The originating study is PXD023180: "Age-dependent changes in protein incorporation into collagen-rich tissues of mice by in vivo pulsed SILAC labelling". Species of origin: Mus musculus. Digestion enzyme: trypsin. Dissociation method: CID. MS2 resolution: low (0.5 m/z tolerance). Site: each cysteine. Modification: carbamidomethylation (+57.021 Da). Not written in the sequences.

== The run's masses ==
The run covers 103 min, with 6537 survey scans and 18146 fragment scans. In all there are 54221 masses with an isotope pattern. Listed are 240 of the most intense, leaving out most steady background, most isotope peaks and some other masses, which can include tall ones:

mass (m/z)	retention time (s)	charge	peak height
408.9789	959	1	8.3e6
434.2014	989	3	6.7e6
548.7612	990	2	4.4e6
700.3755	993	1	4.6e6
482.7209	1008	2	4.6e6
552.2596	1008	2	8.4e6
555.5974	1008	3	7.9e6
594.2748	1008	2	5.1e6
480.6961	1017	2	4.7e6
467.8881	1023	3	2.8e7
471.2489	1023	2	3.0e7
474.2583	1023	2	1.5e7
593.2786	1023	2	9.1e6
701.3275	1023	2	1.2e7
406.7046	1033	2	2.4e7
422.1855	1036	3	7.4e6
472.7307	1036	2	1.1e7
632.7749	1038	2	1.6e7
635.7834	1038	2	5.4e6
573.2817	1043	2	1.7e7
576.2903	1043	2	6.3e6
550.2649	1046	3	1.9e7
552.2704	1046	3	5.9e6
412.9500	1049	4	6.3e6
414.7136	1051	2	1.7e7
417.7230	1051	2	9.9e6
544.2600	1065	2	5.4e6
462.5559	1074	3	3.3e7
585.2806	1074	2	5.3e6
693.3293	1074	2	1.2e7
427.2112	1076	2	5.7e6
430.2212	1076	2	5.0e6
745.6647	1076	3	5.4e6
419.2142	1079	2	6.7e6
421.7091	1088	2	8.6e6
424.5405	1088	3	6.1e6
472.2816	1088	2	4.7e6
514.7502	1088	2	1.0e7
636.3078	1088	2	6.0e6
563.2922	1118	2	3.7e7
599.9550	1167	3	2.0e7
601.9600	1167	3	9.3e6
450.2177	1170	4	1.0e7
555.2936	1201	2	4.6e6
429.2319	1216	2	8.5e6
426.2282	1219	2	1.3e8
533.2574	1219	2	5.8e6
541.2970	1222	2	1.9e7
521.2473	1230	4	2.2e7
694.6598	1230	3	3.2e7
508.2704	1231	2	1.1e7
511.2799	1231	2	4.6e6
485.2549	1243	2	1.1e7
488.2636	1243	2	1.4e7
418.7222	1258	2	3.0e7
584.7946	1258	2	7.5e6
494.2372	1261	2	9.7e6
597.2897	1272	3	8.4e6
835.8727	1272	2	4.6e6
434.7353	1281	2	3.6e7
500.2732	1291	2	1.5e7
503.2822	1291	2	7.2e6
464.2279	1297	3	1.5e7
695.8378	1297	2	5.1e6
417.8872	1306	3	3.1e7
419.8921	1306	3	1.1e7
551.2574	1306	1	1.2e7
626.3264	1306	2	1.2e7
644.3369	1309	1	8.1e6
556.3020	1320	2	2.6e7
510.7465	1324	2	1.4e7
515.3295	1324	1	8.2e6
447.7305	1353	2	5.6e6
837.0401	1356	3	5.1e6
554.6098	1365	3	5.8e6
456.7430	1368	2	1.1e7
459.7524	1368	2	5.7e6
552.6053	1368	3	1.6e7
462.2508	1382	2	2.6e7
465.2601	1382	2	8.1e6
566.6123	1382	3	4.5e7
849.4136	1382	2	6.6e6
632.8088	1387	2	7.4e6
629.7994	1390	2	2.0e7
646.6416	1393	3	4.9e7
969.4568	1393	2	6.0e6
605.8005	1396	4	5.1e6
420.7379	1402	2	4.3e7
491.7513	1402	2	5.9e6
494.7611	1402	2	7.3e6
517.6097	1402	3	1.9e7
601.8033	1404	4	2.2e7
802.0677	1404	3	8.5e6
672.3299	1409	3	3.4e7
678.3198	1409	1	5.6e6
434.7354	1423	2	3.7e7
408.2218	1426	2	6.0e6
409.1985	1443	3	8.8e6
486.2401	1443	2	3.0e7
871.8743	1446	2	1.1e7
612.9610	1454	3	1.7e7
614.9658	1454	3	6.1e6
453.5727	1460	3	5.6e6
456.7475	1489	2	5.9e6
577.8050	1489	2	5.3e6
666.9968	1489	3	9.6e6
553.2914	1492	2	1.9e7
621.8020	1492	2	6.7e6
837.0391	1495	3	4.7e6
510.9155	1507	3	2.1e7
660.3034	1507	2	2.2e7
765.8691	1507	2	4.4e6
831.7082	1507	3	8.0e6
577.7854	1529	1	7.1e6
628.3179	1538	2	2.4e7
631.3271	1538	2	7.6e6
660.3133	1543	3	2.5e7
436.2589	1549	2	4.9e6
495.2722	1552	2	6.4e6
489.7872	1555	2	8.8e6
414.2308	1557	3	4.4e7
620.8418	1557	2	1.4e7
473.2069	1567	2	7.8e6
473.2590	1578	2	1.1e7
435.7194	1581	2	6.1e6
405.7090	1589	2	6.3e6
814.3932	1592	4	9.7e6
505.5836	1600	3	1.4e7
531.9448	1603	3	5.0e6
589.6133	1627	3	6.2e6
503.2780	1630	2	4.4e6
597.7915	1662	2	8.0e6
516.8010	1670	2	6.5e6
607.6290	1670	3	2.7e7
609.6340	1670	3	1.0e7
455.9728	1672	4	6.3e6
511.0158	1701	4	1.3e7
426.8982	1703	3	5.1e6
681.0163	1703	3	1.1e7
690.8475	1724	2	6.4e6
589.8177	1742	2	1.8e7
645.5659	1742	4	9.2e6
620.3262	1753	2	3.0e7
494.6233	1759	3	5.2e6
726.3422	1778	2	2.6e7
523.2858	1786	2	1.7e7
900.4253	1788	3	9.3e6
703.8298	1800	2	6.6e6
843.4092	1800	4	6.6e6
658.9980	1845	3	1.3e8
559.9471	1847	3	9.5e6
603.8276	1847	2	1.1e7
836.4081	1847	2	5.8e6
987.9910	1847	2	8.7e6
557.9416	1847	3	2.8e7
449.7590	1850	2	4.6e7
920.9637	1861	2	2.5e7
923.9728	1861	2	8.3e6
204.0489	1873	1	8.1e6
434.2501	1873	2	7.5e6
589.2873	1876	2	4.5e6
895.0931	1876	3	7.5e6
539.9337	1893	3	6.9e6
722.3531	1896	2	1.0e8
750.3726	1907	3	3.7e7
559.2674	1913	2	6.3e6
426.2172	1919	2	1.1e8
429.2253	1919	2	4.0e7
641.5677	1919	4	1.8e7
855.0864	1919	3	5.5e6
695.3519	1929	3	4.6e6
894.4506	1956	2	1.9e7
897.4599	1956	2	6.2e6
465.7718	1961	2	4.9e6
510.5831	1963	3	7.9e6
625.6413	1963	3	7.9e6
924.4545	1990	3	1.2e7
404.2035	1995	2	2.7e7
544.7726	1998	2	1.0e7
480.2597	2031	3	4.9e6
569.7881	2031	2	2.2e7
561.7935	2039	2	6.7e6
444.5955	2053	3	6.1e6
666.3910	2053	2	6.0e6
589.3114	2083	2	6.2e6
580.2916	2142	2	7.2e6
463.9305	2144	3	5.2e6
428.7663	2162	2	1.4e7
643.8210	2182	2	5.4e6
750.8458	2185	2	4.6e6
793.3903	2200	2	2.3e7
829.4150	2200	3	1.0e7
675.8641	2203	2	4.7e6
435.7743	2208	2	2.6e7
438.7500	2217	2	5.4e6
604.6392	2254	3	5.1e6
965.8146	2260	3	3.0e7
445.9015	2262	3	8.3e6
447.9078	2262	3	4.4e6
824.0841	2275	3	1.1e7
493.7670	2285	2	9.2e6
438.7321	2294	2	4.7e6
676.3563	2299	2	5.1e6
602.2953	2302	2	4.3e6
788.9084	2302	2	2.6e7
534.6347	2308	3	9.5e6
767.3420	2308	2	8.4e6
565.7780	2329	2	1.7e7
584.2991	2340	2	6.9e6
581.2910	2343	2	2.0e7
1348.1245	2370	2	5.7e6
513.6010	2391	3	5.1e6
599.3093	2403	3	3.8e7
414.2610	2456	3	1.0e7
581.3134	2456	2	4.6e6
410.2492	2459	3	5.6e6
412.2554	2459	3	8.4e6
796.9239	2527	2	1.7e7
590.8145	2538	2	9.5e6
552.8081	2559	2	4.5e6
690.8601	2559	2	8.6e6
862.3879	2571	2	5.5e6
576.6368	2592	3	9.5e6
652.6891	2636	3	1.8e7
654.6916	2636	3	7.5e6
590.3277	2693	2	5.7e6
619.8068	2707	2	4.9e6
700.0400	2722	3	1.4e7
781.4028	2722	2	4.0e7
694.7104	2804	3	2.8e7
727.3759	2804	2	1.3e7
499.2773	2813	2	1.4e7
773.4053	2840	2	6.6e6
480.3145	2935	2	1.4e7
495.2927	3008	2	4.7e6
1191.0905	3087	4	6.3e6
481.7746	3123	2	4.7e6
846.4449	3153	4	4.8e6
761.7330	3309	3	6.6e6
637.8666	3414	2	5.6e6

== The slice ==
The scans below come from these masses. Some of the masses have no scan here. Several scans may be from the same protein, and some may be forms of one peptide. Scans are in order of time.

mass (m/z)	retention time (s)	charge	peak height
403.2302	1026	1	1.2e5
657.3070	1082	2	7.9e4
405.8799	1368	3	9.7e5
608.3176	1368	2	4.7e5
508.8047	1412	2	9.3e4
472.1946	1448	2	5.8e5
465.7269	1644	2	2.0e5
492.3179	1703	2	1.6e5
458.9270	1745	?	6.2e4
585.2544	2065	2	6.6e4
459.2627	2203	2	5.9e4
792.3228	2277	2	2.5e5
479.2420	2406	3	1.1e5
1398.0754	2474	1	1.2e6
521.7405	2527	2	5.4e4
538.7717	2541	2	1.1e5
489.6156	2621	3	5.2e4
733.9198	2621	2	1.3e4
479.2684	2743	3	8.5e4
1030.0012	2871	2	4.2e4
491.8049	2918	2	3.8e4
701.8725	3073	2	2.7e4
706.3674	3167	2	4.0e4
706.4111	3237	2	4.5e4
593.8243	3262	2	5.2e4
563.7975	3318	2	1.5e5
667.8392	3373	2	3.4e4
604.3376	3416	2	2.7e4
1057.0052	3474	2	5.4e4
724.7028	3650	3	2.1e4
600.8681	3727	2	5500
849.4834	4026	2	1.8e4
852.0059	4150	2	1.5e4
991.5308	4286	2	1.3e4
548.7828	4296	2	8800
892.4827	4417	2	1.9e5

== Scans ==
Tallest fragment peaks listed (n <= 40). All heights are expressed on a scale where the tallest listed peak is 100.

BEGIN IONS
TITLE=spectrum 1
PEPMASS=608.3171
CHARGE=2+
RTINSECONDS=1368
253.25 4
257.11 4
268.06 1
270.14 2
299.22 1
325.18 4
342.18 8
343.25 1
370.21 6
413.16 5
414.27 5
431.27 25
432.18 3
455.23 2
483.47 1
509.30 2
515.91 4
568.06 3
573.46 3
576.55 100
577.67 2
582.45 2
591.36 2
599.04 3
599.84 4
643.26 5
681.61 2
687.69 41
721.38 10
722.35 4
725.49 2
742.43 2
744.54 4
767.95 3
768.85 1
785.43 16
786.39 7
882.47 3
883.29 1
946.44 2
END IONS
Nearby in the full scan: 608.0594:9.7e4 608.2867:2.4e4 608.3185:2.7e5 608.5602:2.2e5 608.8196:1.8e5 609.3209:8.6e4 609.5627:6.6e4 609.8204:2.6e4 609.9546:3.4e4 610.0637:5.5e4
Leading candidate: IRGM(+15.99)VPDQAGR 0.90
From: Galectin (Lgals7, Q9CRB1)
Fragment assignments: y4 = 431.27, y6 = 643.26, y7 = 742.43, y9 = 946.44, b2 = 270.14, b5 = 573.46, b7 = 785.43, y4-H2O = 413.16, b2-NH3 = 253.25, a3 = 299.22, y4 M+1 = 432.18, b7 M+1 = 786.39

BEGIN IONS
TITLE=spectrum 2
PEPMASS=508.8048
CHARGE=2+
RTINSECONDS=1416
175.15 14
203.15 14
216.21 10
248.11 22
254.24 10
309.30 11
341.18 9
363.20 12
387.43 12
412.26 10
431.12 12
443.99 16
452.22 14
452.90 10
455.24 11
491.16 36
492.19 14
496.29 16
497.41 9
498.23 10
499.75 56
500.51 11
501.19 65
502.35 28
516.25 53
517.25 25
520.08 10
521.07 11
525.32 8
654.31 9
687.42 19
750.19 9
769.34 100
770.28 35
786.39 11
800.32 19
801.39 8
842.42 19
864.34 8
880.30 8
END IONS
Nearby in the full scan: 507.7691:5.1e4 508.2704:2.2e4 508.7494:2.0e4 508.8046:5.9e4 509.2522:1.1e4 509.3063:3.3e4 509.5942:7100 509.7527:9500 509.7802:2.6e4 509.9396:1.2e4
Leading candidate: LK(+6.02)DELASTK(+6.02) 0.99
From: B-cell receptor-associated protein 31 (Bcap31, Q61335)
Fragment assignments: y2 = 254.24, y3 = 341.18, y4 = 412.26, y5 = 525.32, y6 = 654.31, y7 = 769.34, y8++ = 452.22, b2 = 248.11, b3 = 363.20, b8 = 864.34, parent-H2O++ = 499.75, y7 M+1 = 770.28

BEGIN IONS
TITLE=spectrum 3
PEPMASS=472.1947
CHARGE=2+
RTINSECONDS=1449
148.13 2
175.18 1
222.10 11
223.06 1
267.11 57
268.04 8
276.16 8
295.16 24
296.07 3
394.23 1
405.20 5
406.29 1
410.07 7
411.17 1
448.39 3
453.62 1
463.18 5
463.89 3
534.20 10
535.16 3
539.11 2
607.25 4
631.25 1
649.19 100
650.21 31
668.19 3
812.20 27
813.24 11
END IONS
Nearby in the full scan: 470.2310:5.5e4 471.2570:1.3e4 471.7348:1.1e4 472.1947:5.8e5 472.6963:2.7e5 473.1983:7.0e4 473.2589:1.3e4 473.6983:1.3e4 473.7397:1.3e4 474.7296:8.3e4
Leading candidate: MYDEETR 0.99
From: Keratin, type II cuticular Hb6 (Krt86, P97861) (or a close relative)
Fragment assignments: y2 = 276.16, y3 = 405.20, y4 = 534.20, y5 = 649.19, y6 = 812.20, b2 = 295.16, b3 = 410.07, b4 = 539.11, b5 = 668.19, y5-H2O = 631.25, a2 = 267.11, parent-H2O++ = 463.18, y3 M+1 = 406.29, b3 M+1 = 411.17, y4 M+1 = 535.16, y5 M+1 = 650.21, y6 M+1 = 813.24

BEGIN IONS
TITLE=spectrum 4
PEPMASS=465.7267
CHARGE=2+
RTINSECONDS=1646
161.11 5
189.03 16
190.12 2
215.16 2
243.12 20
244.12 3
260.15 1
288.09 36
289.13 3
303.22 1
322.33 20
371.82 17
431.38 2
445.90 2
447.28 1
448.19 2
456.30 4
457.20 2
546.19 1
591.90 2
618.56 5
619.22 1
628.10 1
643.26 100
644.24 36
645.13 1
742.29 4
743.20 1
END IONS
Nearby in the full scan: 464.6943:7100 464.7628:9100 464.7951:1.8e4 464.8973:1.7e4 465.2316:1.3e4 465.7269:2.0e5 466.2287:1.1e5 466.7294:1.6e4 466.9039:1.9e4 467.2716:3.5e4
Compared with scan 1, this peptide measures about 285.18 Da lighter. Recurring here: scan 1's y4, y6 and y7. Shifted by that mass: scan 1's b5 to 288.09 (b3 here).
Leading candidate: GMVPDQAGR 0.99
From: Galectin (Lgals7, Q9CRB1)
Fragment assignments: y4 = 431.38, y6 = 643.26, y6++ = 322.33, y7 = 742.29, y7++ = 371.82, b2 = 189.03, b3 = 288.09, y2-NH3 = 215.16, a2 = 161.11, y6 M+1 = 644.24, y7 M+1 = 743.20

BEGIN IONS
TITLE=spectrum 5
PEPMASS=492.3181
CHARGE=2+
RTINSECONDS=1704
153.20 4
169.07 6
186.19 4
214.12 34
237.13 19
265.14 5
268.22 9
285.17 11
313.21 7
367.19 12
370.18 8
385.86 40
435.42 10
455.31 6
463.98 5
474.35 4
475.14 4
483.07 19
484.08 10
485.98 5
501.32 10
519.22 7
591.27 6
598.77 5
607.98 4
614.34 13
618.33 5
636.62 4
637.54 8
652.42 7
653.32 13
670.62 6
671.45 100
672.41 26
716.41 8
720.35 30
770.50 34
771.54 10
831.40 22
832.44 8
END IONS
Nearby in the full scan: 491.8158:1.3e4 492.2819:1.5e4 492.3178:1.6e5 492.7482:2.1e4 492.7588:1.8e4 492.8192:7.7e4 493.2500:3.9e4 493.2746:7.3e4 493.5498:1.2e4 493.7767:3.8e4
Leading candidate: GGVVGIK(+6.02)VDK(+6.02) 0.99
From: Fructose-bisphosphate aldolase A (Aldoa, P05064)
Fragment assignments: y1 = 153.20, y2 = 268.22, y3 = 367.19, y4 = 501.32, y5 = 614.34, y6 = 671.45, y7 = 770.50, y7++ = 385.86, y8++ = 435.42, y9++ = 463.98, b3 = 214.12, b4 = 313.21, b5 = 370.18, b8 = 716.41, b9 = 831.40, y6-H2O = 653.32, a3 = 186.19, a4 = 285.17, y6 M+1 = 672.41, y7 M+1 = 771.54, b9 M+1 = 832.44

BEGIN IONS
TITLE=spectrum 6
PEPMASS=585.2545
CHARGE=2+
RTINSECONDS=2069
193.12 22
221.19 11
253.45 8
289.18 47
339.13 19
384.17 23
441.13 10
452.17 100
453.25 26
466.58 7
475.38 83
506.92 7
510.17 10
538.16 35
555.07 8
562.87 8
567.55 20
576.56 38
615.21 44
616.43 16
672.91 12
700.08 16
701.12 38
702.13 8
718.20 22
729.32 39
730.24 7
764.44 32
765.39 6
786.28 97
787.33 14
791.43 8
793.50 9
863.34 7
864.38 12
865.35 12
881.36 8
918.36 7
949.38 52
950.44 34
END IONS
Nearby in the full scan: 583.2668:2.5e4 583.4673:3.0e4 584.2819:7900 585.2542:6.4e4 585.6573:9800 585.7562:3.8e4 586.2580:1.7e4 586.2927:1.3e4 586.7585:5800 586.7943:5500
Leading candidate: GYYGNYYGGR 0.99
From: Keratin-associated protein 6-5 (Krtap6-5, Q925H3) (or a close relative)
Fragment assignments: y3 = 289.18, y4 = 452.17, y5 = 615.21, y6 = 729.32, y7 = 786.28, y8 = 949.38, y8++ = 475.38, b2 = 221.19, b3 = 384.17, b4 = 441.13, b5 = 555.07, b6 = 718.20, b7 = 881.36, b5-NH3 = 538.16, b7-H2O = 863.34, b7-NH3 = 864.38, a2 = 193.12, parent-H2O++ = 576.56, y4 M+1 = 453.25, y6 M+1 = 730.24, y7 M+1 = 787.33, y8 M+1 = 950.44

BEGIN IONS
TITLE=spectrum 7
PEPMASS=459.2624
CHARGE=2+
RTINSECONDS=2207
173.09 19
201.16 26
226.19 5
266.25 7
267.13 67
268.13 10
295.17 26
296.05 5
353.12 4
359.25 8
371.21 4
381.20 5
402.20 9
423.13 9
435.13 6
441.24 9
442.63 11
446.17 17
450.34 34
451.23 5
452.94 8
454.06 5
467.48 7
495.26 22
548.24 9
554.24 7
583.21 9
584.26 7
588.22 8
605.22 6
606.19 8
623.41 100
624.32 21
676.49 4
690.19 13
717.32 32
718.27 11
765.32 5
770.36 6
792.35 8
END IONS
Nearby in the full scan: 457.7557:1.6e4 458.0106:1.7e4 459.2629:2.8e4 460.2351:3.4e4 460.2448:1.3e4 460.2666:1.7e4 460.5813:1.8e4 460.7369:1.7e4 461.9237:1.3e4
Leading candidate: FFQTQIK(+6.02) 0.99
From: Long-chain-fatty-acid--CoA ligase 5 (Acsl5, Q8JZR0)
Fragment assignments: y2 = 266.25, y4 = 495.26, y5 = 623.41, y6 = 770.36, b2 = 295.17, b3 = 423.13, b6 = 765.32, y5-H2O = 605.22, a2 = 267.13, parent-H2O++ = 450.34, y5 M+1 = 624.32

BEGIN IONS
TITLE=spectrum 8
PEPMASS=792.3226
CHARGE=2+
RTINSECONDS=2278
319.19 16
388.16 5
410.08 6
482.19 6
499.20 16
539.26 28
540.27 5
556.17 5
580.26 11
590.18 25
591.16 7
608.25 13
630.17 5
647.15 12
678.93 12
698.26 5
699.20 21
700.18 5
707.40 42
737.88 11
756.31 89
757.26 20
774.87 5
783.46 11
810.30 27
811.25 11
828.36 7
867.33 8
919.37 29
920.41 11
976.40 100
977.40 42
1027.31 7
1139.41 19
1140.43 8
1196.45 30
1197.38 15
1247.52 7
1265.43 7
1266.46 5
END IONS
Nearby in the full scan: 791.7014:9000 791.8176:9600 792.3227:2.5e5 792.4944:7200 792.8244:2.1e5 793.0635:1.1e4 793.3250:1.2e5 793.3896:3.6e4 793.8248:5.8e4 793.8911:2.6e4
Leading candidate: GLGCGYGYGCGYGSR 0.99
From: Keratin-associated protein 6-5 (Krtap6-5, Q925H3) (or a close relative)
Fragment assignments: y3 = 319.19, y4 = 482.19, y5 = 539.26, y6 = 699.20, y7 = 756.31, y8 = 919.37, y9 = 976.40, y10 = 1139.41, y11 = 1196.45, y12++ = 678.93, y13++ = 707.40, b4 = 388.16, b6 = 608.25, b8 = 828.36, b12 = 1265.43, y13-H2O++ = 698.26, b6-H2O = 590.18, b8-H2O = 810.30, b9-H2O = 867.33, b10-H2O = 1027.31, b12-H2O = 1247.52, a6 = 580.26, parent-H2O++ = 783.46, y5 M+1 = 540.27, b6-H2O M+1 = 591.16, y6 M+1 = 700.18, y7 M+1 = 757.26, b8-H2O M+1 = 811.25, y8 M+1 = 920.41, y9 M+1 = 977.40, y10 M+1 = 1140.43, y11 M+1 = 1197.38, b12 M+1 = 1266.46

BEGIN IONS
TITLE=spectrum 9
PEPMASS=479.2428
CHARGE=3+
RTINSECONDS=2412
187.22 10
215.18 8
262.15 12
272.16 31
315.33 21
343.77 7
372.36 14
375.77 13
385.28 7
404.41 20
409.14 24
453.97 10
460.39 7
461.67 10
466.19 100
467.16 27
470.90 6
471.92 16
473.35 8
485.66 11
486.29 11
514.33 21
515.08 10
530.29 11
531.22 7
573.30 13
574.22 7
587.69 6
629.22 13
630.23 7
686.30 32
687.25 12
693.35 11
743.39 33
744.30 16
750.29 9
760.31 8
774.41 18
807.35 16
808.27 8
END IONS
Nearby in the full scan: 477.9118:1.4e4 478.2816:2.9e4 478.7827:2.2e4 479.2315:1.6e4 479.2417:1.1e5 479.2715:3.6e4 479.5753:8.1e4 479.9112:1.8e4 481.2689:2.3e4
Leading candidate: RPLYYGGYGFSR 0.99
From: Keratin-associated protein 19-5 (Krtap19-5, O08632) (or a close relative)
Fragment assignments: y2 = 262.15, y3 = 409.14, y4 = 466.19, y5 = 629.22, y5++ = 315.33, y6 = 686.30, y6++ = 343.77, y7 = 743.39, y7++ = 372.36, y8++ = 453.97, b4 = 530.29, b5 = 693.35, b6 = 750.29, b6++ = 375.77, b7 = 807.35, b7++ = 404.41, b8++ = 485.66, b9++ = 514.33, b10++ = 587.69, parent-H2O+++ = 473.35, y4 M+1 = 467.16, y5 M+1 = 630.23, y6 M+1 = 687.25, y7 M+1 = 744.30, b7 M+1 = 808.27

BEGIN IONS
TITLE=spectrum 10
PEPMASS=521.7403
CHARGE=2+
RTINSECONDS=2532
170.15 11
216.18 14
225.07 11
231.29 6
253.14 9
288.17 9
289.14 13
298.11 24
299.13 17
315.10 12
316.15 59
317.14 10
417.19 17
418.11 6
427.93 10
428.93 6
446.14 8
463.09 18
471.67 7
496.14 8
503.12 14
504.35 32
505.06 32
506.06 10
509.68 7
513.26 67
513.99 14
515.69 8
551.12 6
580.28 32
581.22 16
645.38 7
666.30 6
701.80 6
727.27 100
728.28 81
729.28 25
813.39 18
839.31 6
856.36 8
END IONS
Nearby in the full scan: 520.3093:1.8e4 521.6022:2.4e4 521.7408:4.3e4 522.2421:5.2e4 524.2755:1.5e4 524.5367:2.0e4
Leading candidate: WQ(+0.98)FYQNR 0.95
From: Keratin, type II cuticular Hb6 (Krt86, P97861) (or a close relative)
Fragment assignments: y2 = 289.14, y3 = 417.19, y4 = 580.28, y5 = 727.27, y6 = 856.36, b2 = 316.15, b3 = 463.09, y6-NH3 = 839.31, b2-H2O = 298.11, b3-NH3 = 446.14, a2 = 288.17, y3 M+1 = 418.11, y4 M+1 = 581.22

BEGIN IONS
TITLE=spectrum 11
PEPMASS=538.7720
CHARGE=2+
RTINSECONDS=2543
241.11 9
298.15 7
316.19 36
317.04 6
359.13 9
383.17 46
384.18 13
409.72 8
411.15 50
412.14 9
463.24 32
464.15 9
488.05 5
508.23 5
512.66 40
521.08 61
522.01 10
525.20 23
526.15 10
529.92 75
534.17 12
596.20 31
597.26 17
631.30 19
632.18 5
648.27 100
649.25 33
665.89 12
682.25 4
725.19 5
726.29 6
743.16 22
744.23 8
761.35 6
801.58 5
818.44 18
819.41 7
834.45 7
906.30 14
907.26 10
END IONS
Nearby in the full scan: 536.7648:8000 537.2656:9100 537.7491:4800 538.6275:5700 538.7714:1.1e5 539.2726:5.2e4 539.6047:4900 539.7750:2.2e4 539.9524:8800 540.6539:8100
Leading candidate: EEGLNAFYK(+6.02) 0.99
From: Solute carrier family 25 member 3 (Slc25a3, Q8VEM8)
Fragment assignments: y2 = 316.19, y3 = 463.24, y4 = 534.17, y5 = 648.27, y7 = 818.44, y7++ = 409.72, y5-NH3 = 631.30, b2-H2O = 241.11, b4-H2O = 411.15, b5-H2O = 525.20, b6-H2O = 596.20, b8-H2O = 906.30, parent-H2O++ = 529.92, b4-H2O M+1 = 412.14, y3 M+1 = 464.15, b5-H2O M+1 = 526.15, y5-NH3 M+1 = 632.18, y5 M+1 = 649.25, y7 M+1 = 819.41, b8-H2O M+1 = 907.26

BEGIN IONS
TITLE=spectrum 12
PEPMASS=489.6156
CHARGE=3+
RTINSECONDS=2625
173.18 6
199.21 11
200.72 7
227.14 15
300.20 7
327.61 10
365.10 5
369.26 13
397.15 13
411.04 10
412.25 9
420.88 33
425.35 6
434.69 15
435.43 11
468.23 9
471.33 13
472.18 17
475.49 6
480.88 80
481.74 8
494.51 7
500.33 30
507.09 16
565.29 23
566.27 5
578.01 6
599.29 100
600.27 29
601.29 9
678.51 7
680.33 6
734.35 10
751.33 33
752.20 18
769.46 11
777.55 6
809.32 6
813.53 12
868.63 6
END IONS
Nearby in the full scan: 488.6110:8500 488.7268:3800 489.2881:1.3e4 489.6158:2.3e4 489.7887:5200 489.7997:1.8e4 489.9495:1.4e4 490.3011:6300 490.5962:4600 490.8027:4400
Leading candidate: K(+6.02)TVTAM(+15.99)DVVYALK(+6.02) 0.99
From: Histone H4 (H4c1, P62806)
Fragment assignments: y4 = 500.33, y5 = 599.29, y5++ = 300.20, y7 = 813.53, y8++ = 480.88, b6++ = 327.61, b7 = 769.46, b8 = 868.63, b8++ = 434.69, b7-H2O = 751.33, b9-H2O++ = 475.49, y5 M+1 = 600.27, b7-H2O M+1 = 752.20

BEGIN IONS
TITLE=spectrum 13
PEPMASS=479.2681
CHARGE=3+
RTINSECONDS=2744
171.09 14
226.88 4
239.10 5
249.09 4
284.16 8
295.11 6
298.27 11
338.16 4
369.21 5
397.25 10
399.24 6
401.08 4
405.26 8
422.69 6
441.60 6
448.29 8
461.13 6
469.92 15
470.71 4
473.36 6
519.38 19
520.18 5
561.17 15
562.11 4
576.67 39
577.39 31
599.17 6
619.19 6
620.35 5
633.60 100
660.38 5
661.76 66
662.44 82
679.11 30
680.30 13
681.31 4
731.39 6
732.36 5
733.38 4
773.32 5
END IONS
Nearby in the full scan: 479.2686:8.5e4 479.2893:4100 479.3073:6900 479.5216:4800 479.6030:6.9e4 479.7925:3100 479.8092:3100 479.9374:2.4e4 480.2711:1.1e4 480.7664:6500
Leading candidate: LGLDVEITTYRR 0.99
From: Keratin, type II cuticular Hb6 (Krt86, P97861) (or a close relative)
Fragment assignments: y4++ = 298.27, y6++ = 405.26, y7++ = 469.92, y8++ = 519.38, y9++ = 576.67, y10++ = 633.60, y11++ = 661.76, b2 = 171.09, b3 = 284.16, b4 = 399.24

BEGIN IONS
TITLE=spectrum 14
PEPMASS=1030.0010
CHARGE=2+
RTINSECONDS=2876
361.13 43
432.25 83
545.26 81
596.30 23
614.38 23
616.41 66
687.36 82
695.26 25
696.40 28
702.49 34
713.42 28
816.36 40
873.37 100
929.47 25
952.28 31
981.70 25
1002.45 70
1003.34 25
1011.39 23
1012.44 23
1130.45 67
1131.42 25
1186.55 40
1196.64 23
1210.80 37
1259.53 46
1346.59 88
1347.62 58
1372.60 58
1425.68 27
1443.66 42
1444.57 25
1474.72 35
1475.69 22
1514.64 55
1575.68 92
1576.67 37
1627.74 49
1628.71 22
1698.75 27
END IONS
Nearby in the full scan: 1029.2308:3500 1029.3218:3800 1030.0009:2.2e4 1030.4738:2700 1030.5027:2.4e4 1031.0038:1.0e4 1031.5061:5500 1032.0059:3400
Leading candidate: LEAAVTQSEQQ(+0.98)GEAALADAR 0.95
From: Keratin, type II cuticular Hb6 (Krt86, P97861) (or a close relative)
Fragment assignments: y3 = 361.13, y4 = 432.25, y5 = 545.26, y6 = 616.41, y7 = 687.36, y8 = 816.36, y9 = 873.37, y10 = 1002.45, y11 = 1130.45, y12 = 1259.53, y13 = 1346.59, y14 = 1474.72, y15 = 1575.68, b7 = 713.42, b9 = 929.47, b11 = 1186.55, b13 = 1372.60, b14 = 1443.66, b15 = 1514.64, b16 = 1627.74, b17 = 1698.75, b7-H2O = 695.26, b7-NH3 = 696.40, b14-H2O = 1425.68, y10 M+1 = 1003.34, y11 M+1 = 1131.42, y13 M+1 = 1347.62, b14 M+1 = 1444.57, y14 M+1 = 1475.69, y15 M+1 = 1576.67, b16 M+1 = 1628.71

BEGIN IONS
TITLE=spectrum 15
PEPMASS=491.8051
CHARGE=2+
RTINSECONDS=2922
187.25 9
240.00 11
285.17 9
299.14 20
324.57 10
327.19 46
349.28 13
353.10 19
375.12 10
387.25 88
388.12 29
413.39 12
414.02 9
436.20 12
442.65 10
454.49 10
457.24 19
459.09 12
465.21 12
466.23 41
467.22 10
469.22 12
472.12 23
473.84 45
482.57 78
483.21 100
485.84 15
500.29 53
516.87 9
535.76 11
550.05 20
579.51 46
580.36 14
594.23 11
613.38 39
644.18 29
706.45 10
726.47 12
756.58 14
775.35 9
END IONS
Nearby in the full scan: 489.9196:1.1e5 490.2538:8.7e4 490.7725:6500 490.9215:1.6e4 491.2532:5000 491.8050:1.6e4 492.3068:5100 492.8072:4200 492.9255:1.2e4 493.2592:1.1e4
Leading candidate: QQILLSFK(+6.02) 0.99
From: Annexin A11 (Anxa11, P97384)
Fragment assignments: y3 = 387.25, y4 = 500.29, y5 = 613.38, y6 = 726.47, b2-NH3 = 240.00, b3-NH3 = 353.10, b4-H2O = 465.21, b4-NH3 = 466.23, parent-H2O++ = 482.57, y3 M+1 = 388.12, b4-NH3 M+1 = 467.22

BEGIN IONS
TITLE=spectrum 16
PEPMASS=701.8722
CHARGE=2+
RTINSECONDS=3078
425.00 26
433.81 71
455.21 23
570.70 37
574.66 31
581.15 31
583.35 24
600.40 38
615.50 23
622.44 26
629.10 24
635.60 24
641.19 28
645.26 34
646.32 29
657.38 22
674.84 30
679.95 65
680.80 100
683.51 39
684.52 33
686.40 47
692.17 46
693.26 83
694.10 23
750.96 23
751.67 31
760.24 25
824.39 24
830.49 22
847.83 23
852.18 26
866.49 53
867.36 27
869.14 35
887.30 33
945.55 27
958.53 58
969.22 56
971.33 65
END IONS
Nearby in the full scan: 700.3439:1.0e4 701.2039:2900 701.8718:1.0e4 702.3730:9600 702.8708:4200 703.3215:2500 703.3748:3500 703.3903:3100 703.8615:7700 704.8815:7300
Leading candidate: (+43.01)-CKLAELEGALQK 0.30
From: Keratin, type II cuticular Hb6 (Krt86, P97861) (or a close relative), if the peptide is right
Fragment assignments: y9 = 958.53, y11++ = 600.40, y6 or b5 = 645.26, b7 or y8 = 887.30

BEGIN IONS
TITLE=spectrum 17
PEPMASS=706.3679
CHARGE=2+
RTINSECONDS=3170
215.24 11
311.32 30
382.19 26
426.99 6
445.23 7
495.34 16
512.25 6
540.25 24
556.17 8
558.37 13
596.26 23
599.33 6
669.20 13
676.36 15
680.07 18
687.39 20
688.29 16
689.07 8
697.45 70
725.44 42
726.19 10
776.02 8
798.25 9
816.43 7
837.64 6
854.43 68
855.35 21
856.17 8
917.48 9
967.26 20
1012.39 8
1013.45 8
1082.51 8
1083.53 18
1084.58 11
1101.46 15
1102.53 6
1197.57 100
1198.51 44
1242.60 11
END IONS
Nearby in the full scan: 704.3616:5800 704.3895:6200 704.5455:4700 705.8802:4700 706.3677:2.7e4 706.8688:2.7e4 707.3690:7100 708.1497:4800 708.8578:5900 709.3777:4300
Leading candidate: TIDDLEETLASAK(+6.02) 0.99
From: Isoform 2 of Tropomyosin beta chain (Tpm2, P58774-2)
Fragment assignments: y3 = 311.32, y4 = 382.19, y5 = 495.34, y6 = 596.26, y7 = 725.44, y8 = 854.43, y10 = 1082.51, y11 = 1197.57, y11++ = 599.33, b2 = 215.24, b4 = 445.23, b5 = 558.37, b6 = 687.39, b7 = 816.43, b8 = 917.48, b10 = 1101.46, y8-NH3 = 837.64, b4-H2O = 426.99, b5-H2O = 540.25, b6-H2O = 669.20, b7-H2O = 798.25, b9-H2O = 1012.39, b10-H2O = 1083.53, parent-H2O++ = 697.45, y8 M+1 = 855.35, b10-H2O M+1 = 1084.58, b10 M+1 = 1102.53, y11 M+1 = 1198.51

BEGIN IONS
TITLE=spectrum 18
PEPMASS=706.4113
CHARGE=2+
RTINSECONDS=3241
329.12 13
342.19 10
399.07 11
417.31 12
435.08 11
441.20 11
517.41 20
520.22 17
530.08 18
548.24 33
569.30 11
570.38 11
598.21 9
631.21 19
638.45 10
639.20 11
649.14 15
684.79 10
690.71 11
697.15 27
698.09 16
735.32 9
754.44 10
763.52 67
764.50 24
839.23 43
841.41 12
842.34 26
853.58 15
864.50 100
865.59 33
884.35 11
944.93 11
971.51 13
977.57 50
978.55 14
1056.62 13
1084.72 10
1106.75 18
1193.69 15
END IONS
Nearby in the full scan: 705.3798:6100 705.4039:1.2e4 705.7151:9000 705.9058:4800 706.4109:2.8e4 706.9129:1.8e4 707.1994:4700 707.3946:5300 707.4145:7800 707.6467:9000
Leading candidate: FASEITPITISVK(+6.02) 0.90
From: Acetyl-CoA acetyltransferase, mitochondrial (Acat1, Q8QZT1)
Fragment assignments: y7 = 763.52, y8 = 864.50, y9 = 977.57, y10 = 1106.75, y11 = 1193.69, b4 = 435.08, b5 = 548.24, b6-H2O = 631.21, b8-H2O = 841.41, a5 = 520.22, y7 M+1 = 764.50, y8 M+1 = 865.59, y9 M+1 = 978.55

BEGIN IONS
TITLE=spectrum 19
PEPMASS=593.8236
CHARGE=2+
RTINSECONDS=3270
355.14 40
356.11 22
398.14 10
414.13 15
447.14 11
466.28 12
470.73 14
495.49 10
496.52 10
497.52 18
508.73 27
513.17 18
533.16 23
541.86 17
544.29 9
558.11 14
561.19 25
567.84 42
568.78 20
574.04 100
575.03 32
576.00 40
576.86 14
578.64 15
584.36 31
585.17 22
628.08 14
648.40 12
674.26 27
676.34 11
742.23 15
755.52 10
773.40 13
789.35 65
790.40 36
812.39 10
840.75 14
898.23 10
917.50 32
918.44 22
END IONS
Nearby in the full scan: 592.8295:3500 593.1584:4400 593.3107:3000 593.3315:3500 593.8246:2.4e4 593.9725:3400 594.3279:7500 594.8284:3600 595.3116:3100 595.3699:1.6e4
Leading candidate: LGVQDLFSSSK(+6.02) 0.99
From: Leukocyte elastase inhibitor A (Serpinb1a, Q9D154) (or a close relative)
Fragment assignments: y4 = 414.13, y5 = 561.19, y6 = 674.26, y7 = 789.35, y8 = 917.50, y9++ = 508.73, b4 = 398.14, b5 = 513.17, b7 = 773.40, parent-H2O++ = 584.36, y7 M+1 = 790.40, y8 M+1 = 918.44

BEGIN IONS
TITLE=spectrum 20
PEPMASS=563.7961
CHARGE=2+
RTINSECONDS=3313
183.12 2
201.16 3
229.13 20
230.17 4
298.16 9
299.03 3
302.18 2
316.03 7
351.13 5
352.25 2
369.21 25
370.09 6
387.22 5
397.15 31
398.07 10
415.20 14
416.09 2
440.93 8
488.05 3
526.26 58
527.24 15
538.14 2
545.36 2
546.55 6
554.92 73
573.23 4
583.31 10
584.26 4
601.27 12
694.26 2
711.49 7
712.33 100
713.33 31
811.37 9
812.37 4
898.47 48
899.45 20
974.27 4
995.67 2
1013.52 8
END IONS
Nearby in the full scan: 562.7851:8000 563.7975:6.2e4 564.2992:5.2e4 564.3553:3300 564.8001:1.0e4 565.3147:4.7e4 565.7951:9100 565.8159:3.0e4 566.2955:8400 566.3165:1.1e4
Leading candidate: IDSVWPFEK(+6.02) 0.99
From: Synaptic vesicle membrane protein VAT-1 homolog (Vat1, Q62465)
Fragment assignments: y4 = 526.26, y5 = 712.33, y6 = 811.37, y7 = 898.47, y8 = 1013.52, b2 = 229.13, b3 = 316.03, b4 = 415.20, b5 = 601.27, y5-H2O = 694.26, b3-H2O = 298.16, b4-H2O = 397.15, b5-H2O = 583.31, a2 = 201.16, a4 = 387.22, a5 = 573.23, parent-H2O++ = 554.92, b4-H2O M+1 = 398.07, b4 M+1 = 416.09, y4 M+1 = 527.24, y5 M+1 = 713.33, y6 M+1 = 812.37, y7 M+1 = 899.45

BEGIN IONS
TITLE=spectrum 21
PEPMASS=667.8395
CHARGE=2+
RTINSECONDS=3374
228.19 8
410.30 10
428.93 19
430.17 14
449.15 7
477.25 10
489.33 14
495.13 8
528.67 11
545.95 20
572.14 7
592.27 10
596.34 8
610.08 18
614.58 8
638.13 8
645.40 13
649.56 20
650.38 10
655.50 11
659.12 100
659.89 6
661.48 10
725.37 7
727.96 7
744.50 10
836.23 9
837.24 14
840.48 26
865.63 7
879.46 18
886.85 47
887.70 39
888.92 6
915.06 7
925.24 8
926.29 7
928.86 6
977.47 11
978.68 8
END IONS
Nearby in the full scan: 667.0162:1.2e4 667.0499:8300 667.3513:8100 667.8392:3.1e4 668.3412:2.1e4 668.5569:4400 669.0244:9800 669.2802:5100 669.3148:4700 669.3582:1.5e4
Leading candidate: EDLHDMLASLGK(+6.02) 0.99
From: Myosin regulatory light chain 12B (Myl12b, Q3THE2) (or a close relative)
Fragment assignments: y4 = 410.30, y7 = 725.37, y8 = 840.48, y9 = 977.47, y9++ = 489.33, y10++ = 545.95, b4 = 495.13, b5 = 610.08, b8 = 925.24, b4-H2O = 477.25, b5-H2O = 592.27, b7-H2O = 836.23, parent-H2O++ = 659.12

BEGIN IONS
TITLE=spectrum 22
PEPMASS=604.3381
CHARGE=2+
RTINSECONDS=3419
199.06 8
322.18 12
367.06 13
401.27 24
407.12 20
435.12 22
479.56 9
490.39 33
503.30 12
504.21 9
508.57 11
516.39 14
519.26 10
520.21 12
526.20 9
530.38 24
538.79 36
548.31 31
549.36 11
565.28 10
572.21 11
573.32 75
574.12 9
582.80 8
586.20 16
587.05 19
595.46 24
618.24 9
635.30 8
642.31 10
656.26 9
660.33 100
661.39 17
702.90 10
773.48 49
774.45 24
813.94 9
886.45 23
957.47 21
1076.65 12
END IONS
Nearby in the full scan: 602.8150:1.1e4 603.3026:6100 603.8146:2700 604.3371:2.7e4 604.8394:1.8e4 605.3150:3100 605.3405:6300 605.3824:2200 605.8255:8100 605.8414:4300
Leading candidate: YSALLSGDLRI 0.99
From: Long-chain fatty acid transport protein 3 (Slc27a3, O88561)
Fragment assignments: y3 = 401.27, y4 = 516.39, y5 = 573.32, y6 = 660.33, y7 = 773.48, y8 = 886.45, y9 = 957.47, y9++ = 479.56, b3 = 322.18, b4 = 435.12, b5 = 548.31, b6 = 635.30, b10 = 1076.65, b10++ = 538.79, y6-H2O = 642.31, a4 = 407.12, parent-H2O++ = 595.46, b5 M+1 = 549.36, y5 M+1 = 574.12, y6 M+1 = 661.39, y7 M+1 = 774.45

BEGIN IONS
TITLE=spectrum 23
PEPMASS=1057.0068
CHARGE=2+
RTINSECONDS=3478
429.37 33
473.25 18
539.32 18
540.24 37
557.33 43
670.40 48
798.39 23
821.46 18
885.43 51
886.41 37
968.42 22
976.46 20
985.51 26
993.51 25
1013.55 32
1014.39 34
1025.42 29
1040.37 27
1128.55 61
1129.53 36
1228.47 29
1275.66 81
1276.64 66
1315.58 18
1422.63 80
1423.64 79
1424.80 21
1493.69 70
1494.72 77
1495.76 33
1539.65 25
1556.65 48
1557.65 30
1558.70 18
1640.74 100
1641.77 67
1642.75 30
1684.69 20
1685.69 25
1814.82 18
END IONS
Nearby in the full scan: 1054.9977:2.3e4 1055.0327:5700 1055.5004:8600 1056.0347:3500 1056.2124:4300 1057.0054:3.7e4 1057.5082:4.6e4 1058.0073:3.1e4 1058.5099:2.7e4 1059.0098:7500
Leading candidate: ATSNVFAM(+15.99)FDQSQIQEFK(+6.02) 0.99
From: Myosin regulatory light chain 12B (Myl12b, Q3THE2) (or a close relative)
Fragment assignments: y3 = 429.37, y4 = 557.33, y5 = 670.40, y6 = 798.39, y7 = 885.43, y8 = 1013.55, y9 = 1128.55, y10 = 1275.66, y11 = 1422.63, y12 = 1493.69, y13 = 1640.74, b5 = 473.25, b9 = 985.51, b11 = 1228.47, b12 = 1315.58, b14 = 1556.65, b15 = 1684.69, y4-H2O = 539.32, y4-NH3 = 540.24, b9-NH3 = 968.42, b14-NH3 = 1539.65, y7 M+1 = 886.41, y9 M+1 = 1129.53, y10 M+1 = 1276.64, y11 M+1 = 1423.64, y12 M+1 = 1494.72, b14 M+1 = 1557.65, y13 M+1 = 1641.77, b15 M+1 = 1685.69

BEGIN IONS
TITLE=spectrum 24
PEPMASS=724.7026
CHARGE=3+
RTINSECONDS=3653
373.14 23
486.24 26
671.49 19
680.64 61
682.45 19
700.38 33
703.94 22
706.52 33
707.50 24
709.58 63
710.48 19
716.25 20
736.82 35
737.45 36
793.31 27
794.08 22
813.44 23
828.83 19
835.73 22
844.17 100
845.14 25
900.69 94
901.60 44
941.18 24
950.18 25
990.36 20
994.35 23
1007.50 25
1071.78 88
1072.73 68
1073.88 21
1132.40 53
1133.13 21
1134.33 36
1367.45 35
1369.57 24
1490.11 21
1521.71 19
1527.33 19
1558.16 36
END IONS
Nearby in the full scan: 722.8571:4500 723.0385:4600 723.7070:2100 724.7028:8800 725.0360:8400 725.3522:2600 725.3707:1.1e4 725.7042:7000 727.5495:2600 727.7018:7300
Leading candidate: GTDVITLLNTVHYDSDQFK(+6.02) 0.90
From: Cytochrome P450 2F2 (Cyp2f2, P33267)
Fragment assignments: y11++ = 680.64, y12++ = 736.82, y13++ = 793.31, y14++ = 844.17, y15++ = 900.69, y16++ = 950.18, y17++ = 1007.50, b4 = 373.14, b5 = 486.24, b7 = 700.38, b8 = 813.44, y11-H2O++ = 671.49, y16-H2O++ = 941.18, b7-H2O = 682.45

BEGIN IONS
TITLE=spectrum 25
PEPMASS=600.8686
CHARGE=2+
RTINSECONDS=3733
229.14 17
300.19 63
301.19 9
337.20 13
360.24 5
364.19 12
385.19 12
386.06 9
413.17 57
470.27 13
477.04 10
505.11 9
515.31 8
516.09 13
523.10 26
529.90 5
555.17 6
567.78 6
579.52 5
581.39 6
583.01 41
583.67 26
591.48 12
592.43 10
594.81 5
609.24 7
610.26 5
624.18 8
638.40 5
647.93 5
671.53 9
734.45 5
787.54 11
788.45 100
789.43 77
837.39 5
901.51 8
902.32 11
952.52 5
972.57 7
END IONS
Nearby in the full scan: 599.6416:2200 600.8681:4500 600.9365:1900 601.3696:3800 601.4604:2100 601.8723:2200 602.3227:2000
Leading candidate: DLALPTLLNPK(+6.02) 0.99
From: Mannosyl-oligosaccharide glucosidase (Mogs, Q80UM7)
Fragment assignments: y3 = 364.19, y7 = 788.45, y8 = 901.51, y9 = 972.57, b2 = 229.14, b3 = 300.19, b4 = 413.17, b8 = 837.39, y6-H2O++ = 337.20, a4 = 385.19

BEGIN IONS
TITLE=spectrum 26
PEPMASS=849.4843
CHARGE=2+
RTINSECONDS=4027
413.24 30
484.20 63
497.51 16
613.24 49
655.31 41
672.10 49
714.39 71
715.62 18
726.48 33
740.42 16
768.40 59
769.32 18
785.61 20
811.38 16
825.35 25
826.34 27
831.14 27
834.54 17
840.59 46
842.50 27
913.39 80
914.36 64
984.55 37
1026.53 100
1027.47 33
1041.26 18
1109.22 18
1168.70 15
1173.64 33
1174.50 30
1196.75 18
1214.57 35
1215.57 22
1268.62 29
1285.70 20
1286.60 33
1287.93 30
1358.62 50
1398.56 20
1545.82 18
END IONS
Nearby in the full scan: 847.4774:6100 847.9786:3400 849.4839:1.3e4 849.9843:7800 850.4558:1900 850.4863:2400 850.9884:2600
Leading candidate: ILLANFLAQTEALM(+15.99)K(+6.02) 0.99
From: Glucose-6-phosphate isomerase (Gpi, P06745)
Fragment assignments: y3 = 413.24, y4 = 484.20, y5 = 613.24, y6 = 714.39, y7 = 842.50, y8 = 913.39, y9 = 1026.53, y10 = 1173.64, y11 = 1287.93, y12 = 1358.62, b6 = 672.10, b7 = 785.61, b9 = 984.55, b11 = 1214.57, b12 = 1285.70, b13 = 1398.56, b14 = 1545.82, y7-NH3 = 825.35, b6-NH3 = 655.31, b11-H2O = 1196.75, b12-NH3 = 1268.62, a5 = 497.51, parent-H2O++ = 840.59, y9 M+1 = 1027.47, y10 M+1 = 1174.50, b11 M+1 = 1215.57

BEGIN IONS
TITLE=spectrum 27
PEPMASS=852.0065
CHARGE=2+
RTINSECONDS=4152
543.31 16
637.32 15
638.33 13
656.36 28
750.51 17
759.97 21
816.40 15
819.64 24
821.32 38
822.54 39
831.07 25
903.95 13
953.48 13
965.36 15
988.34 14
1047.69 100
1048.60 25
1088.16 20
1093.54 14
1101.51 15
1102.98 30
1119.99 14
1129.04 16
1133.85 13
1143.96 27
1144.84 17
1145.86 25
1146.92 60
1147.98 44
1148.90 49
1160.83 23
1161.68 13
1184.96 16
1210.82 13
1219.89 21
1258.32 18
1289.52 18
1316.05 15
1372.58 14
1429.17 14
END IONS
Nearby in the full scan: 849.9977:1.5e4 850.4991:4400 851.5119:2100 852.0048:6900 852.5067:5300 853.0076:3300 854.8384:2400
Leading candidate: AITQELPSLLGSIGLGK(+6.02) 0.99
From: Sarcalumenin (Srl, Q7TQ48)
Fragment assignments: y7 = 637.32, y8 = 750.51, y11 = 1047.69, y12 = 1160.83, y15++ = 759.97, b5 = 543.31, b6 = 656.36, b9 = 953.48, b12 = 1210.82, b8-H2O = 822.54, y12 M+1 = 1161.68

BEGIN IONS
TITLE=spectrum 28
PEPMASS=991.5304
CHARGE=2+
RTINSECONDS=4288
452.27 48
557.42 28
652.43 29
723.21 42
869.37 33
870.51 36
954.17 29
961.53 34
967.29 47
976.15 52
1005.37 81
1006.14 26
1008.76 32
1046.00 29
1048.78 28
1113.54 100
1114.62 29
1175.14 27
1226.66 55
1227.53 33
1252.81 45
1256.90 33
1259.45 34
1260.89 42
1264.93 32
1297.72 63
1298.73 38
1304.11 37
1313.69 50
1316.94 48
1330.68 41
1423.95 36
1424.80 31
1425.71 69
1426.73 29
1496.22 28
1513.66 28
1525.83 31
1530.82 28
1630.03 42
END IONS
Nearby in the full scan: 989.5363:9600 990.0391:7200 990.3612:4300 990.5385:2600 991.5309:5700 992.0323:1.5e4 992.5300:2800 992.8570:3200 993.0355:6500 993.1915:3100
Leading candidate: SGELAVQALDQFATVVEAK(+6.02) 0.99
From: Very long-chain specific acyl-CoA dehydrogenase, mitochondrial (Acadvl, P50544)
Fragment assignments: y4 = 452.27, y6 = 652.43, y8 = 870.51, y10 = 1113.54, y11 = 1226.66, y12 = 1297.72, y13 = 1425.71, b9 = 869.37, b13 = 1330.68, b15 = 1530.82, b15-NH3 = 1513.66, b6 or y10++ = 557.42, y10 M+1 = 1114.62, y11 M+1 = 1227.53, y12 M+1 = 1298.73, y13 M+1 = 1426.73

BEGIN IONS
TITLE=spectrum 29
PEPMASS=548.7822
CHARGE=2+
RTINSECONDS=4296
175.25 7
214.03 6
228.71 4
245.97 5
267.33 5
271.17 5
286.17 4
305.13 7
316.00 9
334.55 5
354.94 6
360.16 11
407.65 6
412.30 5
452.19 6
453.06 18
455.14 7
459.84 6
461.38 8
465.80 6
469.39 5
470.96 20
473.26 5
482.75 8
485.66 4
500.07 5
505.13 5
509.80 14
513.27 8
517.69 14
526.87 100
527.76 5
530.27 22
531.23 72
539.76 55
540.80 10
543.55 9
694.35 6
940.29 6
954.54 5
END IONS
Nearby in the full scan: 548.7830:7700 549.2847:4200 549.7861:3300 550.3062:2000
Leading candidate: unknown

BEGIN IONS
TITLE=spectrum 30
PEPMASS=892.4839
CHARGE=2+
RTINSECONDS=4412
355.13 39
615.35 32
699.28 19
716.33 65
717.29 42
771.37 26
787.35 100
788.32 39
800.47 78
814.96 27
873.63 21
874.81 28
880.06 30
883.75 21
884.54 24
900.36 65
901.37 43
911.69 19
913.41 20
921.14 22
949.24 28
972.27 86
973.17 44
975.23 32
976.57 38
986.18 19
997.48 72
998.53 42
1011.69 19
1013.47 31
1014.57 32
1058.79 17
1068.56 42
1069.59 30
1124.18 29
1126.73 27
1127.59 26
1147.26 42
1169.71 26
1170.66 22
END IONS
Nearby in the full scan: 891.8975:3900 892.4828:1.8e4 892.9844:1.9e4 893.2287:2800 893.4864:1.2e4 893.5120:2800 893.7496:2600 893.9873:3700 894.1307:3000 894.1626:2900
Leading candidate: GQPFEVLLIATEEGFK(+6.02) 0.90
From: Galectin (Lgals7, Q9CRB1)
Fragment assignments: y5 = 615.35, y6 = 716.33, y7 = 787.35, y8 = 900.36, y9 = 1013.47, y10 = 1126.73, b7 = 771.37, b9 = 997.48, b10 = 1068.56, b11 = 1169.71, y6-NH3 = 699.28, parent-H2O++ = 883.75, y7 M+1 = 788.32, y8 M+1 = 901.37, b9 M+1 = 998.53, b10 M+1 = 1069.59, b11 M+1 = 1170.66

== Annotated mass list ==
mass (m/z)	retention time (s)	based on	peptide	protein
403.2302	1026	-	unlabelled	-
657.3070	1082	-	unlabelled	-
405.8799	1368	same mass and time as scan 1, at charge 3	IRGM(+15.99)VPDQAGR	Lgals7
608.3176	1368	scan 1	IRGM(+15.99)VPDQAGR	Lgals7
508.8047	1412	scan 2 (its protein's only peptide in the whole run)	LK(+6.02)DELASTK(+6.02)	Bcap31 (rests on one peptide)
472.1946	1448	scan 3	MYDEETR	Krt86 (or a close relative)
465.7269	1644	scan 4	GMVPDQAGR	Lgals7
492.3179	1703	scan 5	GGVVGIK(+6.02)VDK(+6.02)	Aldoa
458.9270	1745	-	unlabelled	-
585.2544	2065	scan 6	GYYGNYYGGR	Krtap6-5 (or a close relative)
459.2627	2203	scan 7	FFQTQIK(+6.02)	Acsl5
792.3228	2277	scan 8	GLGCGYGYGCGYGSR	Krtap6-5 (or a close relative)
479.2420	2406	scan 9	RPLYYGGYGFSR	Krtap19-5 (or a close relative)
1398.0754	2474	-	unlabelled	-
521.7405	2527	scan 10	WQ(+0.98)FYQNR	Krt86 (or a close relative)
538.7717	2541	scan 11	EEGLNAFYK(+6.02)	Slc25a3
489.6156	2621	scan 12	K(+6.02)TVTAM(+15.99)DVVYALK(+6.02)	H4c1
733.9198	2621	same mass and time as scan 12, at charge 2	K(+6.02)TVTAM(+15.99)DVVYALK(+6.02)	H4c1
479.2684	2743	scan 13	LGLDVEITTYRR	Krt86 (or a close relative)
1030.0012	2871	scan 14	LEAAVTQSEQQ(+0.98)GEAALADAR	Krt86 (or a close relative)
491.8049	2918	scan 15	QQILLSFK(+6.02)	Anxa11
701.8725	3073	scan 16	(+43.01)-CKLAELEGALQK (only a guess)	Krt86 (or a close relative), if the peptide is right
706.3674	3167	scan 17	TIDDLEETLASAK(+6.02)	Tpm2
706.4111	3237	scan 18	FASEITPITISVK(+6.02)	Acat1
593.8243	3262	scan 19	LGVQDLFSSSK(+6.02)	Serpinb1a (or a close relative)
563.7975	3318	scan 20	IDSVWPFEK(+6.02)	Vat1
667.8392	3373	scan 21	EDLHDMLASLGK(+6.02)	Myl12b (or a close relative)
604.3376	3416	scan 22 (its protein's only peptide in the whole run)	YSALLSGDLRI	Slc27a3 (rests on one peptide)
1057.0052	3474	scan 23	ATSNVFAM(+15.99)FDQSQIQEFK(+6.02)	Myl12b (or a close relative)
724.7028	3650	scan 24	GTDVITLLNTVHYDSDQFK(+6.02)	Cyp2f2
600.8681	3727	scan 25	DLALPTLLNPK(+6.02)	Mogs
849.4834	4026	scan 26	ILLANFLAQTEALM(+15.99)K(+6.02)	Gpi
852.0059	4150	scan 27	AITQELPSLLGSIGLGK(+6.02)	Srl
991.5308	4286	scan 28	SGELAVQALDQFATVVEAK(+6.02)	Acadvl
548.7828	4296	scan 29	unlabelled	-
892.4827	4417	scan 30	GQPFEVLLIATEEGFK(+6.02)	Lgals7

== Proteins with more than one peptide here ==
- Scans 1, 4 and 30: 3 peptides of Galectin (Lgals7, Q9CRB1). These scans cover residues 22-32 and 84-99 of its 136 residues.
- Scans 3, 10, 13 and 14: 4 peptides of Keratin, type II cuticular Hb6 (Krt86, P97861). These scans cover residues 138-144, 242-248, 346-365 and 397-408 of its 486 residues. Each could also come from a close relative. Scan 16 may belong here too.
- Scans 6 and 8: 2 peptides of Keratin-associated protein 6-5 (Krtap6-5, Q925H3). These scans cover residues 3-12 and 43-57 of its 78 residues.
- Scans 21 and 23: 2 peptides of Myosin regulatory light chain 12B (Myl12b, Q3THE2). These scans cover residues 18-35 and 52-63 of its 172 residues. Each could also come from a close relative.